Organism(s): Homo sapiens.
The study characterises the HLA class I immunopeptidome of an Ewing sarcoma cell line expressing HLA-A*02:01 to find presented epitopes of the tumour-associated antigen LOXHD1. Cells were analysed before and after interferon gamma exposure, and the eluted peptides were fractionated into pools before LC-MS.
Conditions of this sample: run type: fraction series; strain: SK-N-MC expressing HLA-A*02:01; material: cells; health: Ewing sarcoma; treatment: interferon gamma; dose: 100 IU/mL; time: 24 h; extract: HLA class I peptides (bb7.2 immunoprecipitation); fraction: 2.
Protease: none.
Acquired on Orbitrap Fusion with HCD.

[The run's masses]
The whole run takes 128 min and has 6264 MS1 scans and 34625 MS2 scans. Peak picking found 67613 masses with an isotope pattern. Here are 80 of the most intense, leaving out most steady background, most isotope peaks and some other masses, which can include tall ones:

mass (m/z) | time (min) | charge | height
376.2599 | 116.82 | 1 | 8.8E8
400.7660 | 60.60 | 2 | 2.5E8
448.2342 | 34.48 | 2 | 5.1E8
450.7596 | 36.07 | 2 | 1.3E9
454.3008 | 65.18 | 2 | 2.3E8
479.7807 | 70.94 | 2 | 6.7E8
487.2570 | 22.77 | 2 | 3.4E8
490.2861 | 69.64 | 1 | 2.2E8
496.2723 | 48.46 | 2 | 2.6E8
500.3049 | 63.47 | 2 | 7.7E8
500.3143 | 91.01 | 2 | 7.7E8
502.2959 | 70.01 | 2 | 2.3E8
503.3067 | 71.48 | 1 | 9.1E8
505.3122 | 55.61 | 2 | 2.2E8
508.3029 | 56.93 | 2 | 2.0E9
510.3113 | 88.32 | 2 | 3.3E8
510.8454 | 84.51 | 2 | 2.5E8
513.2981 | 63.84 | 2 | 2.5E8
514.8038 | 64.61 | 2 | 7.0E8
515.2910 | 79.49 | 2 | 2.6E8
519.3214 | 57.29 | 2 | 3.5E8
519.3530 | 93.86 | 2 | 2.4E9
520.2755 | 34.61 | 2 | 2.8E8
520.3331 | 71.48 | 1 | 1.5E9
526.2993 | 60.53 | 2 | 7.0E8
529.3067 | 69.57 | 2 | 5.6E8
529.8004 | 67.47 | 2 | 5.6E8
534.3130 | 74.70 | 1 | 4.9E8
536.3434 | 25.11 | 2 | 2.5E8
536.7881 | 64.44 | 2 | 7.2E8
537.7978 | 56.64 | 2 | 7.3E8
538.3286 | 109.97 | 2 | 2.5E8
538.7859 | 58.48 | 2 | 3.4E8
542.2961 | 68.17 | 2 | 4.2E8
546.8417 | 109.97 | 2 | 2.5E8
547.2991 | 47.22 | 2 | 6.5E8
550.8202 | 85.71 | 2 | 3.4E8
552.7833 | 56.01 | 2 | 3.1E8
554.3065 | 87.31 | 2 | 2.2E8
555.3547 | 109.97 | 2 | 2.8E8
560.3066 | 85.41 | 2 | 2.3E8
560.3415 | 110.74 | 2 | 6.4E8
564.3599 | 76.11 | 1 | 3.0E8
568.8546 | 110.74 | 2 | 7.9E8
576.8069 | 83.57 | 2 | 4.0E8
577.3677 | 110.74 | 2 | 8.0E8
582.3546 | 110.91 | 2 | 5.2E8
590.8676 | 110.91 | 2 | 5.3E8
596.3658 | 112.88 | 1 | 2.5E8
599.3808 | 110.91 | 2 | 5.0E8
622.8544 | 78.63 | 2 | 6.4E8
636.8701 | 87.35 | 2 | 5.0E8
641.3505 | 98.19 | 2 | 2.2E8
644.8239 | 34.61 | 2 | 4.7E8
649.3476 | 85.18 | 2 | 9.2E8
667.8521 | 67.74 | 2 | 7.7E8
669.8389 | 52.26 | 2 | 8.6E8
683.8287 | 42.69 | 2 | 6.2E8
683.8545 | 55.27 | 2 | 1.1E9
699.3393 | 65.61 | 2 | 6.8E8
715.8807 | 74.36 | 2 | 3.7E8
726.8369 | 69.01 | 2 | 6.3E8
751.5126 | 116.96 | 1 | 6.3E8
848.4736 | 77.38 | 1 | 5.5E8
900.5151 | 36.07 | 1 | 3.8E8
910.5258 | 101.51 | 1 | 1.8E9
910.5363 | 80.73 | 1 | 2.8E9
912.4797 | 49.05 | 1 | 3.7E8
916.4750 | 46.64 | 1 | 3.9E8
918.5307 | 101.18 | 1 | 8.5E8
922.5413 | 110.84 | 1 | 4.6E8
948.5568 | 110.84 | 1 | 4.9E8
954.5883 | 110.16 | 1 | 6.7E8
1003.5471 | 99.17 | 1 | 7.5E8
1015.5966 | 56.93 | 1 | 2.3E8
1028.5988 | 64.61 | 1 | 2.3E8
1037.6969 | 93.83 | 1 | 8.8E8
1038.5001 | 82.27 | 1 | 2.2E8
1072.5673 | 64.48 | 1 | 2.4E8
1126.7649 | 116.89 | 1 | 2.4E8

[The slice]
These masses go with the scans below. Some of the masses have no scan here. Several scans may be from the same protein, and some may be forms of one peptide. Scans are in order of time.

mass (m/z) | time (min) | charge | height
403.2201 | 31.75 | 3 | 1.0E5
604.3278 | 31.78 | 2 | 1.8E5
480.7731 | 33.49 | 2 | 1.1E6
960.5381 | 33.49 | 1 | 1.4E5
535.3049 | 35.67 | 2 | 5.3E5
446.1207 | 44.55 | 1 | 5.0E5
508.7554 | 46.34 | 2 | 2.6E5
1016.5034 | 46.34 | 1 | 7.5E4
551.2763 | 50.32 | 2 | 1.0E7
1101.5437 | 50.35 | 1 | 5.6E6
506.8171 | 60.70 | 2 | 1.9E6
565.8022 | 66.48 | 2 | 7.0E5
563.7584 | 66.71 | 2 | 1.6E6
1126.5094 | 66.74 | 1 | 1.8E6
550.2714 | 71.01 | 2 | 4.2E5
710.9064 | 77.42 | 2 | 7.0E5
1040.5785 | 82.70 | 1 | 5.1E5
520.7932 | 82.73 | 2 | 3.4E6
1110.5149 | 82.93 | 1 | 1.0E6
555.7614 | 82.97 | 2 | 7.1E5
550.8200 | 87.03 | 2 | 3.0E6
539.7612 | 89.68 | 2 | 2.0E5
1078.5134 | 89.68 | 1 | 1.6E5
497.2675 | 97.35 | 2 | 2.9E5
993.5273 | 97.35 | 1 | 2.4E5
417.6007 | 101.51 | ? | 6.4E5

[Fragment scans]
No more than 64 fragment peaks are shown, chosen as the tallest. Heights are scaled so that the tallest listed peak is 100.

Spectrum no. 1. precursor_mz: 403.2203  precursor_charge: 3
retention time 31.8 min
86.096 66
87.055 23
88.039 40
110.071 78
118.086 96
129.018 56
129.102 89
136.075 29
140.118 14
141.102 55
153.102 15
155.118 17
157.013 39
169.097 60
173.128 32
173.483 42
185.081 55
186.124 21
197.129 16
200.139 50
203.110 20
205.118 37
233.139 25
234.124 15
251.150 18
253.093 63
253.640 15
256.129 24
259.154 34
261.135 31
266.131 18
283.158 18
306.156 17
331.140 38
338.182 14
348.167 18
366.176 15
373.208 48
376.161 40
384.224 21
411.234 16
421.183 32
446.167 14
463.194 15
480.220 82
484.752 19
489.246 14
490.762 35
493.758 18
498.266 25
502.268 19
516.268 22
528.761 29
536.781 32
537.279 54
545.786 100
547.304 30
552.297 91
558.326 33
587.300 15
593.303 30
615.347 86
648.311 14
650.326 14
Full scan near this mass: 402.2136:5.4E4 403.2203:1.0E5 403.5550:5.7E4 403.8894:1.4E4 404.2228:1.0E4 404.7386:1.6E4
Matched peaks: y1 = 118.086 | y2 = 205.118 | y4 = 373.208 | y6 = 558.326 | y7 = 615.347 | y10^2 = 490.762 | y11^2 = 547.304 | b4 = 480.220 | b5 = 593.303 | b6 = 650.326 | b10^2 = 502.268 | b11^2 = 545.786 | b3-17 = 348.167 | b4-17 = 463.194 | b10-17^2 = 493.758 | b11-18^2 = 536.781 | a1 = 87.055 | a2 = 200.139 | int. PA-28 = 141.102 | int. PA = 169.097 | int. GK = 186.124 | int. IH = 251.150 | int. HD = 253.093 | int. PAS = 256.129 | int. IHD = 366.176 | int. KPAS = 384.224 | immonium L/I = 86.096 | immonium D = 88.039 | immonium H = 110.071
Match: NIHDIGGKPASV
Confidence: confident, 99%
Could also be: none
From: General transcription factor IIF subunit 2 (GTF2F2, P13984)

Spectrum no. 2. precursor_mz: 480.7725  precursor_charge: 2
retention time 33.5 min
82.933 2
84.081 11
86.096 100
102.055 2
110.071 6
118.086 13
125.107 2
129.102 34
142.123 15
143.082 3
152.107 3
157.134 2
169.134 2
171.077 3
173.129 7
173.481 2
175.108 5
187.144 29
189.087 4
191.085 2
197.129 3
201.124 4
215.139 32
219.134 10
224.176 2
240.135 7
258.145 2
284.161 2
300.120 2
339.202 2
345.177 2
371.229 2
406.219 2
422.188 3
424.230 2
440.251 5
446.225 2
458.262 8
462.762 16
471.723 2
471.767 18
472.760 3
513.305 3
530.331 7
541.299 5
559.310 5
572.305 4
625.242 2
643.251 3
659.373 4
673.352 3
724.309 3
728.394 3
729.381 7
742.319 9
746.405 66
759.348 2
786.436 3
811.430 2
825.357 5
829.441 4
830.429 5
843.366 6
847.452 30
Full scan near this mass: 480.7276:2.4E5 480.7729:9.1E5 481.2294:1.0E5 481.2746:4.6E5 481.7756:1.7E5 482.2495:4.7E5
Matched peaks: y1 = 118.086 | y2 = 175.108 | y5 = 530.331 | y6 = 659.373 | y7 = 746.405 | y8 = 847.452 | y8^2 = 424.230 | b2 = 215.139 | b5 = 559.310 | b7 = 786.436 | y5-17 = 513.305 | y7-18 = 728.394 | y7-17 = 729.381 | y8-18 = 829.441 | y8-17 = 830.429 | b2-18 = 197.129 | b3-18 = 284.161 | b5-18 = 541.299 | a2 = 187.144 | prec-18^2 = 471.767 | int. TS-18 = 171.077 | int. TS = 189.087 | int. EK-18 = 240.135 | int. EK = 258.145 | int. SEK = 345.177 | int. EKL = 371.229 | int. TSEK = 446.225 | int. SEKL = 458.262 | immonium K-17 = 84.081 | immonium L/I = 86.096 | immonium E = 102.055
Match: ITSEKLNGV
Confidence: confident, 99%
Could also be: none
From: Intraflagellar transport protein 52 homolog (IFT52, Q9Y366)

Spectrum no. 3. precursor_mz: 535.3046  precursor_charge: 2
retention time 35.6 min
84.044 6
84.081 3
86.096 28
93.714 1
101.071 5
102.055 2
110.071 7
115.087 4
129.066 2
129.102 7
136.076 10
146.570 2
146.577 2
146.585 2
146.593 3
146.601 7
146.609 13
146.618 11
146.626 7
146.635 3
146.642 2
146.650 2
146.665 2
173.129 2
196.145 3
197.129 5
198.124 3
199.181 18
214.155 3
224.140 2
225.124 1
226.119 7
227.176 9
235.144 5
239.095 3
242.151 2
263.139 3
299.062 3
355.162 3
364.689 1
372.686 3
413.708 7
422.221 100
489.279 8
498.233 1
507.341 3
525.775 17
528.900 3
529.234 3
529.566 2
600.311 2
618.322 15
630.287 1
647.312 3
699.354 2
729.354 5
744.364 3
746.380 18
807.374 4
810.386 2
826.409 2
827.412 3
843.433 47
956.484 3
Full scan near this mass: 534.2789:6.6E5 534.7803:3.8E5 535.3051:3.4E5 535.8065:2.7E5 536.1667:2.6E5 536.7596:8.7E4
Matched peaks: y4 = 489.279 | y5 = 618.322 | y6 = 746.380 | y7 = 843.433 | y7^2 = 422.221 | b2 = 227.176 | y5-18 = 600.311 | y6-17 = 729.354 | y6-18^2 = 364.689 | y7-17 = 826.409 | y7-17^2 = 413.708 | a2 = 199.181 | int. PQ-28 = 198.124 | int. PQ = 226.119 | int. PQE = 355.162 | immonium E-18 = 84.044 | immonium L/I = 86.096 | immonium Q = 101.071 | immonium E = 102.055
Match: LLPQEQRSV
Confidence: probable, 85%
Could also be: LLPQENRLS (unlikely, 15%)
More than one sequence is compatible with the scan.
From: Calcium and integrin-binding protein 1 (CIB1, Q99828)

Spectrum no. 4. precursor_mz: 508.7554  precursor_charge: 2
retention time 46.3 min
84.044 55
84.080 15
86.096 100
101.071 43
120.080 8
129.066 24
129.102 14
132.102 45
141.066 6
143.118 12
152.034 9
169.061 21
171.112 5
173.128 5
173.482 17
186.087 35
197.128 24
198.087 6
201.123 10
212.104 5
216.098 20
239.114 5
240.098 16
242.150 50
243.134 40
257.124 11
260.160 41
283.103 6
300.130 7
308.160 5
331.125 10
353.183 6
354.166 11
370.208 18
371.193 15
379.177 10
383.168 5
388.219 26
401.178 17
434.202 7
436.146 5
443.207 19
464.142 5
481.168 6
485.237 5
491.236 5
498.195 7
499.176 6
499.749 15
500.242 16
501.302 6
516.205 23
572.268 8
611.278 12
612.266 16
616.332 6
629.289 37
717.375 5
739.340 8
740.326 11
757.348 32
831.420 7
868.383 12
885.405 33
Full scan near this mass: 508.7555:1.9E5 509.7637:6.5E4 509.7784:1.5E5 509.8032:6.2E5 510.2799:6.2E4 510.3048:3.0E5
Matched peaks: y1 = 132.102 | y2 = 260.160 | y3 = 388.219 | y4 = 501.302 | y5 = 616.332 | y6 = 717.375 | y7 = 831.420 | b2 = 186.087 | b3 = 300.130 | b4 = 401.178 | b5 = 516.205 | b6 = 629.289 | b7 = 757.348 | b8 = 885.405 | y2-18 = 242.150 | y2-17 = 243.134 | y3-18 = 370.208 | y3-17 = 371.193 | b2-17 = 169.061 | b3-17 = 283.103 | b4-18 = 383.168 | b5-18 = 498.195 | b5-17 = 499.176 | b6-18 = 611.278 | b6-17 = 612.266 | b7-18 = 739.340 | b7-17 = 740.326 | b8-17 = 868.383 | prec-18^2 = 499.749 | prec-17^2 = 500.242 | int. NT-18 = 198.087 | int. NT = 216.098 | int. QQ = 257.124 | int. NTD = 331.125 | int. DIQQ = 485.237 | immonium Q-17 = 84.044 | immonium L/I = 86.096 | immonium Q = 101.071
Match: GQNTDIQQI
Confidence: confident, 99%
Could also be: none
From: Homeobox protein TGIF1 (TGIF1, Q15583)

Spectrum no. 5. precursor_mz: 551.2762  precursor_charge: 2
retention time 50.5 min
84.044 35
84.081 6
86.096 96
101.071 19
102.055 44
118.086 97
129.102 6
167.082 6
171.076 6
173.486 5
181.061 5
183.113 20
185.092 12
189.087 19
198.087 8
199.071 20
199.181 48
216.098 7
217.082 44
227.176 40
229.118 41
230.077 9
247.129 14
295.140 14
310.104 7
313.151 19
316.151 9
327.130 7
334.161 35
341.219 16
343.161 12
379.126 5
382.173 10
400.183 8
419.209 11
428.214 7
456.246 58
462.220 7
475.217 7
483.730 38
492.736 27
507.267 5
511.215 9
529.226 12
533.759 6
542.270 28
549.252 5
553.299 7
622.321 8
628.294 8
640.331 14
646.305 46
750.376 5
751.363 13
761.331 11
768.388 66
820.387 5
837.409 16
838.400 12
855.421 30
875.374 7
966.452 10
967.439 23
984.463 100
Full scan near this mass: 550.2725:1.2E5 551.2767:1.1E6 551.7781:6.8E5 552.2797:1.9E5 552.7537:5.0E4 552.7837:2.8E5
Matched peaks: y1 = 118.086 | y2 = 247.129 | y3 = 334.161 | y4 = 462.220 | y5 = 549.252 | y6 = 646.305 | y7 = 761.331 | y8 = 875.374 | b2 = 227.176 | b3 = 341.219 | b4 = 456.246 | b5 = 553.299 | b6 = 640.331 | b7 = 768.388 | b8 = 855.421 | b9 = 984.463 | y2-18 = 229.118 | y3-18 = 316.151 | y6-18 = 628.294 | b6-18 = 622.321 | b7-18 = 750.376 | b7-17 = 751.363 | b8-18 = 837.409 | b8-17 = 838.400 | b9-18 = 966.452 | b9-17 = 967.439 | a2 = 199.181 | prec-18^2 = 542.270 | int. PS-18 = 167.082 | int. PS = 185.092 | int. SE-28 = 189.087 | int. SQ-18 = 198.087 | int. SE-18 = 199.071 | int. SQ = 216.098 | int. SE = 217.082 | int. ND = 230.077 | int. PSQ-18 = 295.140 | int. PSQ = 313.151 | int. NDP = 327.130 | int. LND = 343.161 | int. PSQS = 400.183 | int. PSQSE = 529.226 | immonium E-18 = 84.044 | immonium L/I = 86.096 | immonium Q = 101.071 | immonium E = 102.055
Match: ILNDPSQSEV
Confidence: confident, 99%
Could also be: none
From: Proteasome maturation protein (POMP, Q9Y244)

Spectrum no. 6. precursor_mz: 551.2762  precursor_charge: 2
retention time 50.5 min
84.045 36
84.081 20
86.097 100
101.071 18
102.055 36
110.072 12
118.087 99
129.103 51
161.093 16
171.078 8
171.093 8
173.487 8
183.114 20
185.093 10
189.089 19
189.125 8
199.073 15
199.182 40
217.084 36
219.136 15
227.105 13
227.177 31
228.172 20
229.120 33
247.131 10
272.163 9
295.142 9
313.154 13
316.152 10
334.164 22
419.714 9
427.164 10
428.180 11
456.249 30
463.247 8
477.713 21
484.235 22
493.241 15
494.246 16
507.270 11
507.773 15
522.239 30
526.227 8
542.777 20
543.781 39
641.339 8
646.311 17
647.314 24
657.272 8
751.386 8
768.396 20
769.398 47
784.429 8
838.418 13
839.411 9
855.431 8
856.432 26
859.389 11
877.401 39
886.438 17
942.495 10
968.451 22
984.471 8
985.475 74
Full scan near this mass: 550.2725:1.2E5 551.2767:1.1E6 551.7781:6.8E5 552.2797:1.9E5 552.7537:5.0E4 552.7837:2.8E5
Same precursor as scan 5 and at about the same time. Shared peaks include that scan's b4, b7, b8, b9, y1, y2, y3 and y6.
Matched peaks: y1 = 118.087 | y2 = 247.131 | y3 = 334.164 | y6 = 646.311 | b2 = 227.177 | b4 = 456.249 | b7 = 768.396 | b8 = 855.431 | b9 = 984.471 | y2-18 = 229.120 | y3-18 = 316.152 | a2 = 199.182 | int. PSQ-18 = 295.142 | int. PSQ = 313.154 | int. DPSQ = 428.180 | immonium E-18 = 84.045 | immonium L/I = 86.097 | immonium Q = 101.071 | immonium E = 102.055
Match: ILNDPSQSEV
Confidence: confident, 99%
Could also be: none
From: Proteasome maturation protein (POMP, Q9Y244)

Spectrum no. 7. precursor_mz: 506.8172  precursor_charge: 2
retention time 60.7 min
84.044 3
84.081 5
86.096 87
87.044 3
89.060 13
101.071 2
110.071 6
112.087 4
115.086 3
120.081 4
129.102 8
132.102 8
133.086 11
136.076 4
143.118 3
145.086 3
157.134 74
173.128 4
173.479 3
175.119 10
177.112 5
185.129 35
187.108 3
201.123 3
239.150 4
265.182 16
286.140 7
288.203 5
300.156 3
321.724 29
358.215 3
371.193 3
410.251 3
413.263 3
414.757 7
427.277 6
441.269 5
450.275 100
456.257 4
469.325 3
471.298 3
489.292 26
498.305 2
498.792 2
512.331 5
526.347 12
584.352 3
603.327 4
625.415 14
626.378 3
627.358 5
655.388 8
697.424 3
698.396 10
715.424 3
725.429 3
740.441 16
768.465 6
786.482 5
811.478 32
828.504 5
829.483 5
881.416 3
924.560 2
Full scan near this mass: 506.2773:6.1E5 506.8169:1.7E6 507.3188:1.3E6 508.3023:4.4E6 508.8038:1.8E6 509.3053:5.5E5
Matched peaks: y1 = 132.102 | y2 = 288.203 | y5^2 = 321.724 | y7 = 828.504 | y7^2 = 414.757 | y8^2 = 471.298 | b2 = 185.129 | b4 = 371.193 | b7 = 725.429 | b8^2 = 441.269 | y3-17 = 427.277 | y4-17 = 526.347 | y5-17 = 625.415 | y6-17 = 740.441 | y7-17 = 811.478 | y8-17 = 924.560 | a2 = 157.134 | prec-17^2 = 498.305 | int. ADV = 286.140 | int. LAD = 300.156 | immonium L/I = 86.096 | immonium R-17 = 112.087
Match: ALADVVRRL
Confidence: confident, 99%
Could also be: none
From: Echinoderm microtubule-associated protein-like 1 (EML1, O00423)

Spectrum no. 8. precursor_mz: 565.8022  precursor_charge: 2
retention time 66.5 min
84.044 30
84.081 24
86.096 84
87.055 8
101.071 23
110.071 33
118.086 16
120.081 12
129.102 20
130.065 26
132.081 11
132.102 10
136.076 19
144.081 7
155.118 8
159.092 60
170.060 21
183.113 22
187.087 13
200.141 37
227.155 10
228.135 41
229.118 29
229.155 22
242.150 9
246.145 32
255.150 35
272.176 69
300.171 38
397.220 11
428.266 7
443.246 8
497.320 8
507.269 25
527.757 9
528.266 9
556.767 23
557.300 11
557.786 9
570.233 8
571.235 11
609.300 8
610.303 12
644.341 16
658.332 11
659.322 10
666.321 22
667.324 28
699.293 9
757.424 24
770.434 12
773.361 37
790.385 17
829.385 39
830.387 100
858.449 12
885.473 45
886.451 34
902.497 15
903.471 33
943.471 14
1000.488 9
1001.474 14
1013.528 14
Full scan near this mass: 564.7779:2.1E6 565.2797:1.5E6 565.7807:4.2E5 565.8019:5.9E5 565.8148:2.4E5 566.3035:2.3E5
Matched peaks: y1 = 118.086 | y2 = 246.145 | y6 = 790.385 | y7 = 903.471 | b2 = 228.135 | b4 = 497.320 | b6 = 770.434 | b8 = 1013.528 | b8^2 = 507.269 | y2-17 = 229.118 | y6-17 = 773.361 | y7-17 = 886.451 | a1 = 87.055 | a2 = 200.141 | immonium Q-17 = 84.044 | immonium L/I = 86.096 | immonium Q = 101.071 | immonium W = 159.092
Match: NLIRWSDQV
Confidence: confident, 99%
Could also be: none
From: Rap guanine nucleotide exchange factor 1 (RAPGEF1, Q13905)
Likely interfering peptide: WLYGPDHQL, 2+, precursor 564.78. Ions: y1 = 132.102 | b2 = 300.171 | y3 = 397.220 | y5 = 609.300 | y6 = 666.321 | y7 = 829.385

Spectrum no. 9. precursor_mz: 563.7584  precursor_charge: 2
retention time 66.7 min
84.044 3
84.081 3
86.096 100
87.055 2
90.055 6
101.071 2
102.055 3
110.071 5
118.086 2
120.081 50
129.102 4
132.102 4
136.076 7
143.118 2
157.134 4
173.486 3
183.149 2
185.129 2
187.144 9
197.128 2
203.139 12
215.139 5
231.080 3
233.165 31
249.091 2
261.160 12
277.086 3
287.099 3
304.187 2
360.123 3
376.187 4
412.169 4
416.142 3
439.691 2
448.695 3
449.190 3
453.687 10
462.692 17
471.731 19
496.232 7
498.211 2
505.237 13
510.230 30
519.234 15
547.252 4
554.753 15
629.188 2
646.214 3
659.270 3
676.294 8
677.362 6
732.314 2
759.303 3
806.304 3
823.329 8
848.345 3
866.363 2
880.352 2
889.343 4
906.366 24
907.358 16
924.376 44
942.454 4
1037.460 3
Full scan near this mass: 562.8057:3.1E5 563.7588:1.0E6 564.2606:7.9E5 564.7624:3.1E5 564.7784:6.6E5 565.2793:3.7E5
Matched peaks: y1 = 90.055 | y2 = 203.139 | y3 = 304.187 | y8 = 866.363 | b2 = 261.160 | b3 = 376.187 | b5 = 547.252 | b6 = 676.294 | b7 = 823.329 | b8 = 924.376 | b9 = 1037.460 | y2-18 = 185.129 | y8-18 = 848.345 | b6-17 = 659.270 | b7-17 = 806.304 | b8-18 = 906.366 | b8-17 = 907.358 | a2 = 233.165 | prec-18^2 = 554.753 | int. TL-28 = 187.144 | int. TL-18 = 197.128 | int. TL = 215.139 | int. M(+15.99)T-18 = 231.080 | int. M(+15.99)T = 249.091 | int. EM(+15.99) = 277.086 | int. DGN = 287.099 | int. DGNE = 416.142 | immonium E-18 = 84.044 | immonium L/I = 86.096 | immonium N = 87.055 | immonium E = 102.055 | immonium F = 120.081
Match: FLDGNEM(+15.99)TLA
Confidence: confident, 99%
Could also be: none
From: Chloride intracellular channel protein 4 (CLIC4, Q9Y696)

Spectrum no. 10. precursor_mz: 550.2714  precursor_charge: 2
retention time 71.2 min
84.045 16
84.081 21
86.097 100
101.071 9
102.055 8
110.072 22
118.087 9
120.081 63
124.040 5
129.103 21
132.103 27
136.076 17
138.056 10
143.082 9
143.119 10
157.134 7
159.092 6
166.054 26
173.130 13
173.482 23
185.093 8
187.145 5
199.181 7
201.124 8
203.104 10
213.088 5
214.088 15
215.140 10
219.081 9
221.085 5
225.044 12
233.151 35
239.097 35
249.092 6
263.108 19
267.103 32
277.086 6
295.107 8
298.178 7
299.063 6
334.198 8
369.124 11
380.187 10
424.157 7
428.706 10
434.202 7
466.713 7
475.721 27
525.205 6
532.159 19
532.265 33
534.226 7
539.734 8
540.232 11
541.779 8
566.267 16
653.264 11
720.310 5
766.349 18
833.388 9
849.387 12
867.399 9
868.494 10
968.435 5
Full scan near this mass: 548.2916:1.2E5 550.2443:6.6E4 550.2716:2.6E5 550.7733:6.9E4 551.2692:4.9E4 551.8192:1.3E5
Matched peaks: y1 = 132.103 | y2 = 233.151 | y3 = 334.198 | b3 = 424.157 | b4 = 525.205 | b5 = 653.264 | b6 = 766.349 | b7 = 867.399 | y2-18 = 215.140 | b7-18 = 849.387 | immonium E-18 = 84.045 | immonium L/I = 86.097 | immonium Q = 101.071 | immonium E = 102.055 | immonium F = 120.081
Match: FM(+15.99)ETQITTL
Confidence: confident, 99%
Could also be: none
From: Anion exchange protein 2 (SLC4A2, P04920)
Likely interfering peptide: SMSDLWITM(+15.99), 2+, precursor 550.24. Ions: y1 = 166.054 | b2 = 219.081 | y2 = 267.103 | y3 = 380.187 | b5 = 534.226 | y4 = 566.267 | b6 = 720.310 | b7 = 833.388

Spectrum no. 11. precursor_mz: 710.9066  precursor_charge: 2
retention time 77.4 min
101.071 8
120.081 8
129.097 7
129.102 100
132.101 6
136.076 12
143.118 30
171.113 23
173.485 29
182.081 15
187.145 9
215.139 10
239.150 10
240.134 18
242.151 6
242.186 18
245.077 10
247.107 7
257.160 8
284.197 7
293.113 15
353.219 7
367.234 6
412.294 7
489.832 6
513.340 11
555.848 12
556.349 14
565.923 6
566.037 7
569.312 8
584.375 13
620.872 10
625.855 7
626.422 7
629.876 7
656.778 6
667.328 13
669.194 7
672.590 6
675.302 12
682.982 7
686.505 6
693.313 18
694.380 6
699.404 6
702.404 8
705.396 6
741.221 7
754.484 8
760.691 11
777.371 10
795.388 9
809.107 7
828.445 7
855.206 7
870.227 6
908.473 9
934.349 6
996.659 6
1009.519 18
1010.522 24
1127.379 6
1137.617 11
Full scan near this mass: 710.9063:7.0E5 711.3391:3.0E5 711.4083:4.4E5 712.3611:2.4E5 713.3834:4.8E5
Matched peaks: y1 = 182.081 | y5 = 667.328 | y6 = 795.388 | y7 = 908.473 | y8 = 1009.519 | y9 = 1137.617 | y9^2 = 569.312 | y10^2 = 625.855 | b2 = 171.113 | b3 = 284.197 | b4 = 412.294 | b5 = 513.340 | b6 = 626.422 | b7 = 754.484 | b10^2 = 555.848 | y2-18 = 293.113 | y6-18 = 777.371 | a2 = 143.118 | immonium Q = 101.071 | immonium Y = 136.076 | b10^2 iso1 = 556.349
Match: GLLKTLQKLDEY
Confidence: confident, 99%
Could also be: none
From: Chloride intracellular channel protein 4 (CLIC4, Q9Y696)

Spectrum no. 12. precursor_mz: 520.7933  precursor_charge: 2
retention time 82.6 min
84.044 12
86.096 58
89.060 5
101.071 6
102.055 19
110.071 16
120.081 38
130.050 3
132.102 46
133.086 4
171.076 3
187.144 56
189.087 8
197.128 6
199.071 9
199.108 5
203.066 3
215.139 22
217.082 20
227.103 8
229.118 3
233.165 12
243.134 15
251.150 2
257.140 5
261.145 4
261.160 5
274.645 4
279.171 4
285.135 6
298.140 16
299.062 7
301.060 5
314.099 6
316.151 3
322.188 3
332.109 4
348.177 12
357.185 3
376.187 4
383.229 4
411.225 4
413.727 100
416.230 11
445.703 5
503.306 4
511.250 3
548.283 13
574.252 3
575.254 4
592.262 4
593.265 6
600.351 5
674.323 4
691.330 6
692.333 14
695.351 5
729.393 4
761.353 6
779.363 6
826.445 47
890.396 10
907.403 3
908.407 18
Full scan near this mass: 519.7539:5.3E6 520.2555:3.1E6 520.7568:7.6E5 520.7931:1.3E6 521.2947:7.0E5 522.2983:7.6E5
Matched peaks: y1 = 132.102 | y2 = 279.171 | y3 = 416.230 | y5 = 600.351 | y6 = 729.393 | y7 = 826.445 | y7^2 = 413.727 | b2 = 215.139 | b2-18 = 197.128 | a2 = 187.144 | int. PE-28 = 199.108 | int. PE = 227.103 | int. IH = 251.150 | int. HF-28 = 257.140 | int. HF = 285.135 | int. PEA = 298.140 | int. AIH = 322.188 | int. LPEA = 411.225 | int. PEAIH = 548.283 | int. PEAIHF = 695.351 | immonium E-18 = 84.044 | immonium L/I = 86.096 | immonium E = 102.055 | immonium H = 110.071 | immonium F = 120.081
Match: TLPEAIHFL
Confidence: confident, 99%
Could also be: none
From: Protein flightless-1 homolog (FLII, Q13045)
Likely interfering peptide: FLDSEVSEL, 2+, precursor 519.75. Ions: y2 = 261.145 | b2 = 261.160 | y3 = 348.177 | b3 = 376.187 | b5 = 592.262 | b6 = 691.330 | b8 = 907.403

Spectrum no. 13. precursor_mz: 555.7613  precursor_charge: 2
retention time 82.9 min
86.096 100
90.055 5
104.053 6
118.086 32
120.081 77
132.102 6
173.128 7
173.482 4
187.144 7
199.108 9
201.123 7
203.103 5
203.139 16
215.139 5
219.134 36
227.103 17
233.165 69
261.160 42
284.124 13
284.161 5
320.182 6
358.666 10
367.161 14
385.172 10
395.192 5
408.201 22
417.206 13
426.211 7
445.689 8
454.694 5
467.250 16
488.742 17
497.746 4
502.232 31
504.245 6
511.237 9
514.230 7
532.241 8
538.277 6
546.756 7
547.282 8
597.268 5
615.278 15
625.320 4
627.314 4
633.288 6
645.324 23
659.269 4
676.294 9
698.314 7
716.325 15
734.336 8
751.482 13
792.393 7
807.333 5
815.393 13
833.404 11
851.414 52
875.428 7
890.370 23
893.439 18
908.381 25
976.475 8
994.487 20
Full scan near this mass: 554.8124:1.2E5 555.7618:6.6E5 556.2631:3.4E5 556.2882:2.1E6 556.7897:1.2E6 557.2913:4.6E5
Compared with scan 9, this peptide measures about 15.99 Da lighter. The peaks in common include that scan's b2, b6, y1 and y2. Moved by the same mass: scan 9's b7 to 807.333, b8 to 908.381.
Matched peaks: y1 = 90.055 | y2 = 203.139 | b2 = 261.160 | b6 = 676.294 | b7 = 807.333 | b8 = 908.381 | b6-17 = 659.269 | b8-18 = 890.370 | a2 = 233.165 | prec-18^2 = 546.756 | immonium L/I = 86.096 | immonium M = 104.053 | immonium F = 120.081
Match: FLDGNEMTLA
Confidence: confident, 99%
Could also be: none
From: Chloride intracellular channel protein 4 (CLIC4, Q9Y696)
Likely interfering peptide: FIPEGTFTTV, 2+, precursor 556.29. Ions: y1 = 118.086 | y2 = 219.134 | y3 = 320.182 | y4 = 467.250 | y6 = 625.320 | b6 = 645.324 | b7 = 792.393 | y8 = 851.414 | b8 = 893.439 | b9 = 994.487

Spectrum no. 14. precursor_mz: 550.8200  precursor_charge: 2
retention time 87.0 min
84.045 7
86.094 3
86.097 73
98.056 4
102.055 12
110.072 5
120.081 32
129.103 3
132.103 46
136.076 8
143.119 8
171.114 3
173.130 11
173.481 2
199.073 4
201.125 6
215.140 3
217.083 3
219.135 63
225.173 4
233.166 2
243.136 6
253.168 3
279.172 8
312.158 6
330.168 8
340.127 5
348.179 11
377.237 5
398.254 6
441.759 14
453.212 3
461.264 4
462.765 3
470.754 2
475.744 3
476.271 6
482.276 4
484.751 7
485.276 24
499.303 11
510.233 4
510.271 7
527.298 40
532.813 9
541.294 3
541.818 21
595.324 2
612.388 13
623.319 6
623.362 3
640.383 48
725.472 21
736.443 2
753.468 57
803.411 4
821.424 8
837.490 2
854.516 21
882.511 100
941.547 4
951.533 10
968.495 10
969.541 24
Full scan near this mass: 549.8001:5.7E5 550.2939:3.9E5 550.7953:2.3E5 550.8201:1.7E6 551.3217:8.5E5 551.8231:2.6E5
Matched peaks: -
Match: no reliable match

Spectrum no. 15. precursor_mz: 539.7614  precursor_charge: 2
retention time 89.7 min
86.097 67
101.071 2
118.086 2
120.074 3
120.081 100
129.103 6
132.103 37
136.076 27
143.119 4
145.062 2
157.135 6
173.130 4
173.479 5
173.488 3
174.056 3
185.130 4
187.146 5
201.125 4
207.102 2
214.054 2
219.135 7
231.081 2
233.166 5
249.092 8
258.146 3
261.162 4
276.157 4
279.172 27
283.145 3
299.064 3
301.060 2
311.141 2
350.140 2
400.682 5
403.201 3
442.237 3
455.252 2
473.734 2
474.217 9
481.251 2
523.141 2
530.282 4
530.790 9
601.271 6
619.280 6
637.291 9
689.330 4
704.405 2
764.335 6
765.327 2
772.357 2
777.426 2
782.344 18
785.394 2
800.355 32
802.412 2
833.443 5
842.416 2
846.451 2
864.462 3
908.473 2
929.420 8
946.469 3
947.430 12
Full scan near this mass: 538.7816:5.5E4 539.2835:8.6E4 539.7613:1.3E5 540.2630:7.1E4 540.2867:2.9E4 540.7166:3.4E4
Matched peaks: y1 = 132.103 | y2 = 279.172 | y3 = 442.237 | b2 = 249.092 | b3 = 350.140 | b6 = 637.291 | b7 = 800.355 | b8 = 947.430 | y2-18 = 261.162 | b2-18 = 231.081 | b6-18 = 619.280 | b7-18 = 782.344 | b8-18 = 929.420 | a7 = 772.357 | int. SL-28 = 173.130 | int. SL = 201.125 | int. YF-28 = 283.145 | int. YF = 311.141 | immonium L/I = 86.097 | immonium F = 120.081 | immonium Y = 136.076
Match: TM(+15.99)TSSLYFI
Confidence: confident, 99%
Could also be: none
From: Patched domain-containing protein 4 (PTCHD4, Q6ZW05)

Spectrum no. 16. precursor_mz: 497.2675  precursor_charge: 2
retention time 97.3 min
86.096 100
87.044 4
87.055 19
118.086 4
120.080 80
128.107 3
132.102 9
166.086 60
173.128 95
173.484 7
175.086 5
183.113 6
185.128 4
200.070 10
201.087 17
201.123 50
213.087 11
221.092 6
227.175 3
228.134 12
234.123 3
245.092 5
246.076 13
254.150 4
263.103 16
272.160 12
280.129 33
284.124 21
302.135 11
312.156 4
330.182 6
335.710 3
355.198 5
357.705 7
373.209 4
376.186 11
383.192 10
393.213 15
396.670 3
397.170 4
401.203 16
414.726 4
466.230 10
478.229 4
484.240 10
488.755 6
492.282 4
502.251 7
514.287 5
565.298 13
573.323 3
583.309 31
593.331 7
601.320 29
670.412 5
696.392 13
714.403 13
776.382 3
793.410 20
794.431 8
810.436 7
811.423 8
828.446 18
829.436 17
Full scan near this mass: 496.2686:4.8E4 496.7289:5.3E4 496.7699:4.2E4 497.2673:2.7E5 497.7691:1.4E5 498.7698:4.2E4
Matched peaks: y1 = 166.086 | y2 = 280.129 | y3 = 393.213 | y4 = 492.282 | y5 = 593.331 | y7 = 793.410 | b2 = 201.123 | b3 = 272.160 | b4 = 401.203 | b5 = 502.251 | b6 = 601.320 | b7 = 714.403 | b8 = 828.446 | y2-17 = 263.103 | y3-17 = 376.186 | y7-17 = 776.382 | b2-18 = 183.113 | b3-18 = 254.150 | b4-18 = 383.192 | b5-18 = 484.240 | b6-18 = 583.309 | b7-18 = 696.392 | b8-18 = 810.436 | b8-17 = 811.423 | a2 = 173.128 | a4 = 373.209 | a6 = 573.323 | prec-17^2 = 488.755 | int. LA = 185.128 | int. AE = 201.087 | int. LN = 228.134 | int. AET-18 = 284.124 | int. AET = 302.135 | immonium L/I = 86.096 | immonium N = 87.055 | immonium F = 120.080
Match: SLAETVLNF
Confidence: confident, 99%
Could also be: none
From: Exonuclease 3'-5' domain-containing protein 2 (EXD2, Q9NVH0)

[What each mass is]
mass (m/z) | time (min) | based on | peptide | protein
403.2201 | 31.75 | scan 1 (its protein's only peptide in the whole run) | NIHDIGGKPASV | GTF2F2 (rests on one peptide)
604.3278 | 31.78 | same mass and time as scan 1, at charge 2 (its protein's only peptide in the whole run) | NIHDIGGKPASV | GTF2F2 (rests on one peptide)
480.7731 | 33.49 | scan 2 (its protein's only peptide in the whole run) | ITSEKLNGV | IFT52 (rests on one peptide)
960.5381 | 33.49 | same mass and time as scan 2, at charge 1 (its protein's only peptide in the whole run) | ITSEKLNGV | IFT52 (rests on one peptide)
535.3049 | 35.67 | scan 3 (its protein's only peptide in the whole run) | LLPQEQRSV | CIB1 (rests on one peptide)
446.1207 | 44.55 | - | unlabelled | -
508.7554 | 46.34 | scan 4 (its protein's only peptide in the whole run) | GQNTDIQQI | TGIF1 (rests on one peptide)
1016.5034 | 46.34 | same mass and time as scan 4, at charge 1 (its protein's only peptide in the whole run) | GQNTDIQQI | TGIF1 (rests on one peptide)
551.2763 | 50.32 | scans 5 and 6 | ILNDPSQSEV | POMP
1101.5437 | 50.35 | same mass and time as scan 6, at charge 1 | ILNDPSQSEV | POMP
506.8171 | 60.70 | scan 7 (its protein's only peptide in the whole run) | ALADVVRRL | EML1 (rests on one peptide)
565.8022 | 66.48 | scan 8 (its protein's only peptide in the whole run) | NLIRWSDQV | RAPGEF1 (rests on one peptide)
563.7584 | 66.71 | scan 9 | FLDGNEM(+15.99)TLA | CLIC4
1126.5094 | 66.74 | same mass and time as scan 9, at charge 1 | FLDGNEM(+15.99)TLA | CLIC4
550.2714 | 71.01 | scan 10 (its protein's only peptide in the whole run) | FM(+15.99)ETQITTL | SLC4A2 (rests on one peptide)
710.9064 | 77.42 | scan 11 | GLLKTLQKLDEY | CLIC4
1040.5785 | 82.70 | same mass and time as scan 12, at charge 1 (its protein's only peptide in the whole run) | TLPEAIHFL | FLII (rests on one peptide)
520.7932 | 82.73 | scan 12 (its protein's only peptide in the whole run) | TLPEAIHFL | FLII (rests on one peptide)
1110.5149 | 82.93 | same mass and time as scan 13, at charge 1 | FLDGNEMTLA | CLIC4
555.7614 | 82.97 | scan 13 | FLDGNEMTLA | CLIC4
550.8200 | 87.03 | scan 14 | unlabelled | -
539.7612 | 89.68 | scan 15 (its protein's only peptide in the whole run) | TM(+15.99)TSSLYFI | PTCHD4 (rests on one peptide)
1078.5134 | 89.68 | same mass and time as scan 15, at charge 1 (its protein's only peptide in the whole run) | TM(+15.99)TSSLYFI | PTCHD4 (rests on one peptide)
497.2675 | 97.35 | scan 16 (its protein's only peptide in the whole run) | SLAETVLNF | EXD2 (rests on one peptide)
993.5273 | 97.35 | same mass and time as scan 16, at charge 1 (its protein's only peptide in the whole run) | SLAETVLNF | EXD2 (rests on one peptide)
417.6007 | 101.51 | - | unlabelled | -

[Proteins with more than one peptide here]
- Scans 9, 11 and 13: 2 peptides of Chloride intracellular channel protein 4 (CLIC4, Q9Y696). These scans cover residues 143-154 and 178-187 of its 253 residues.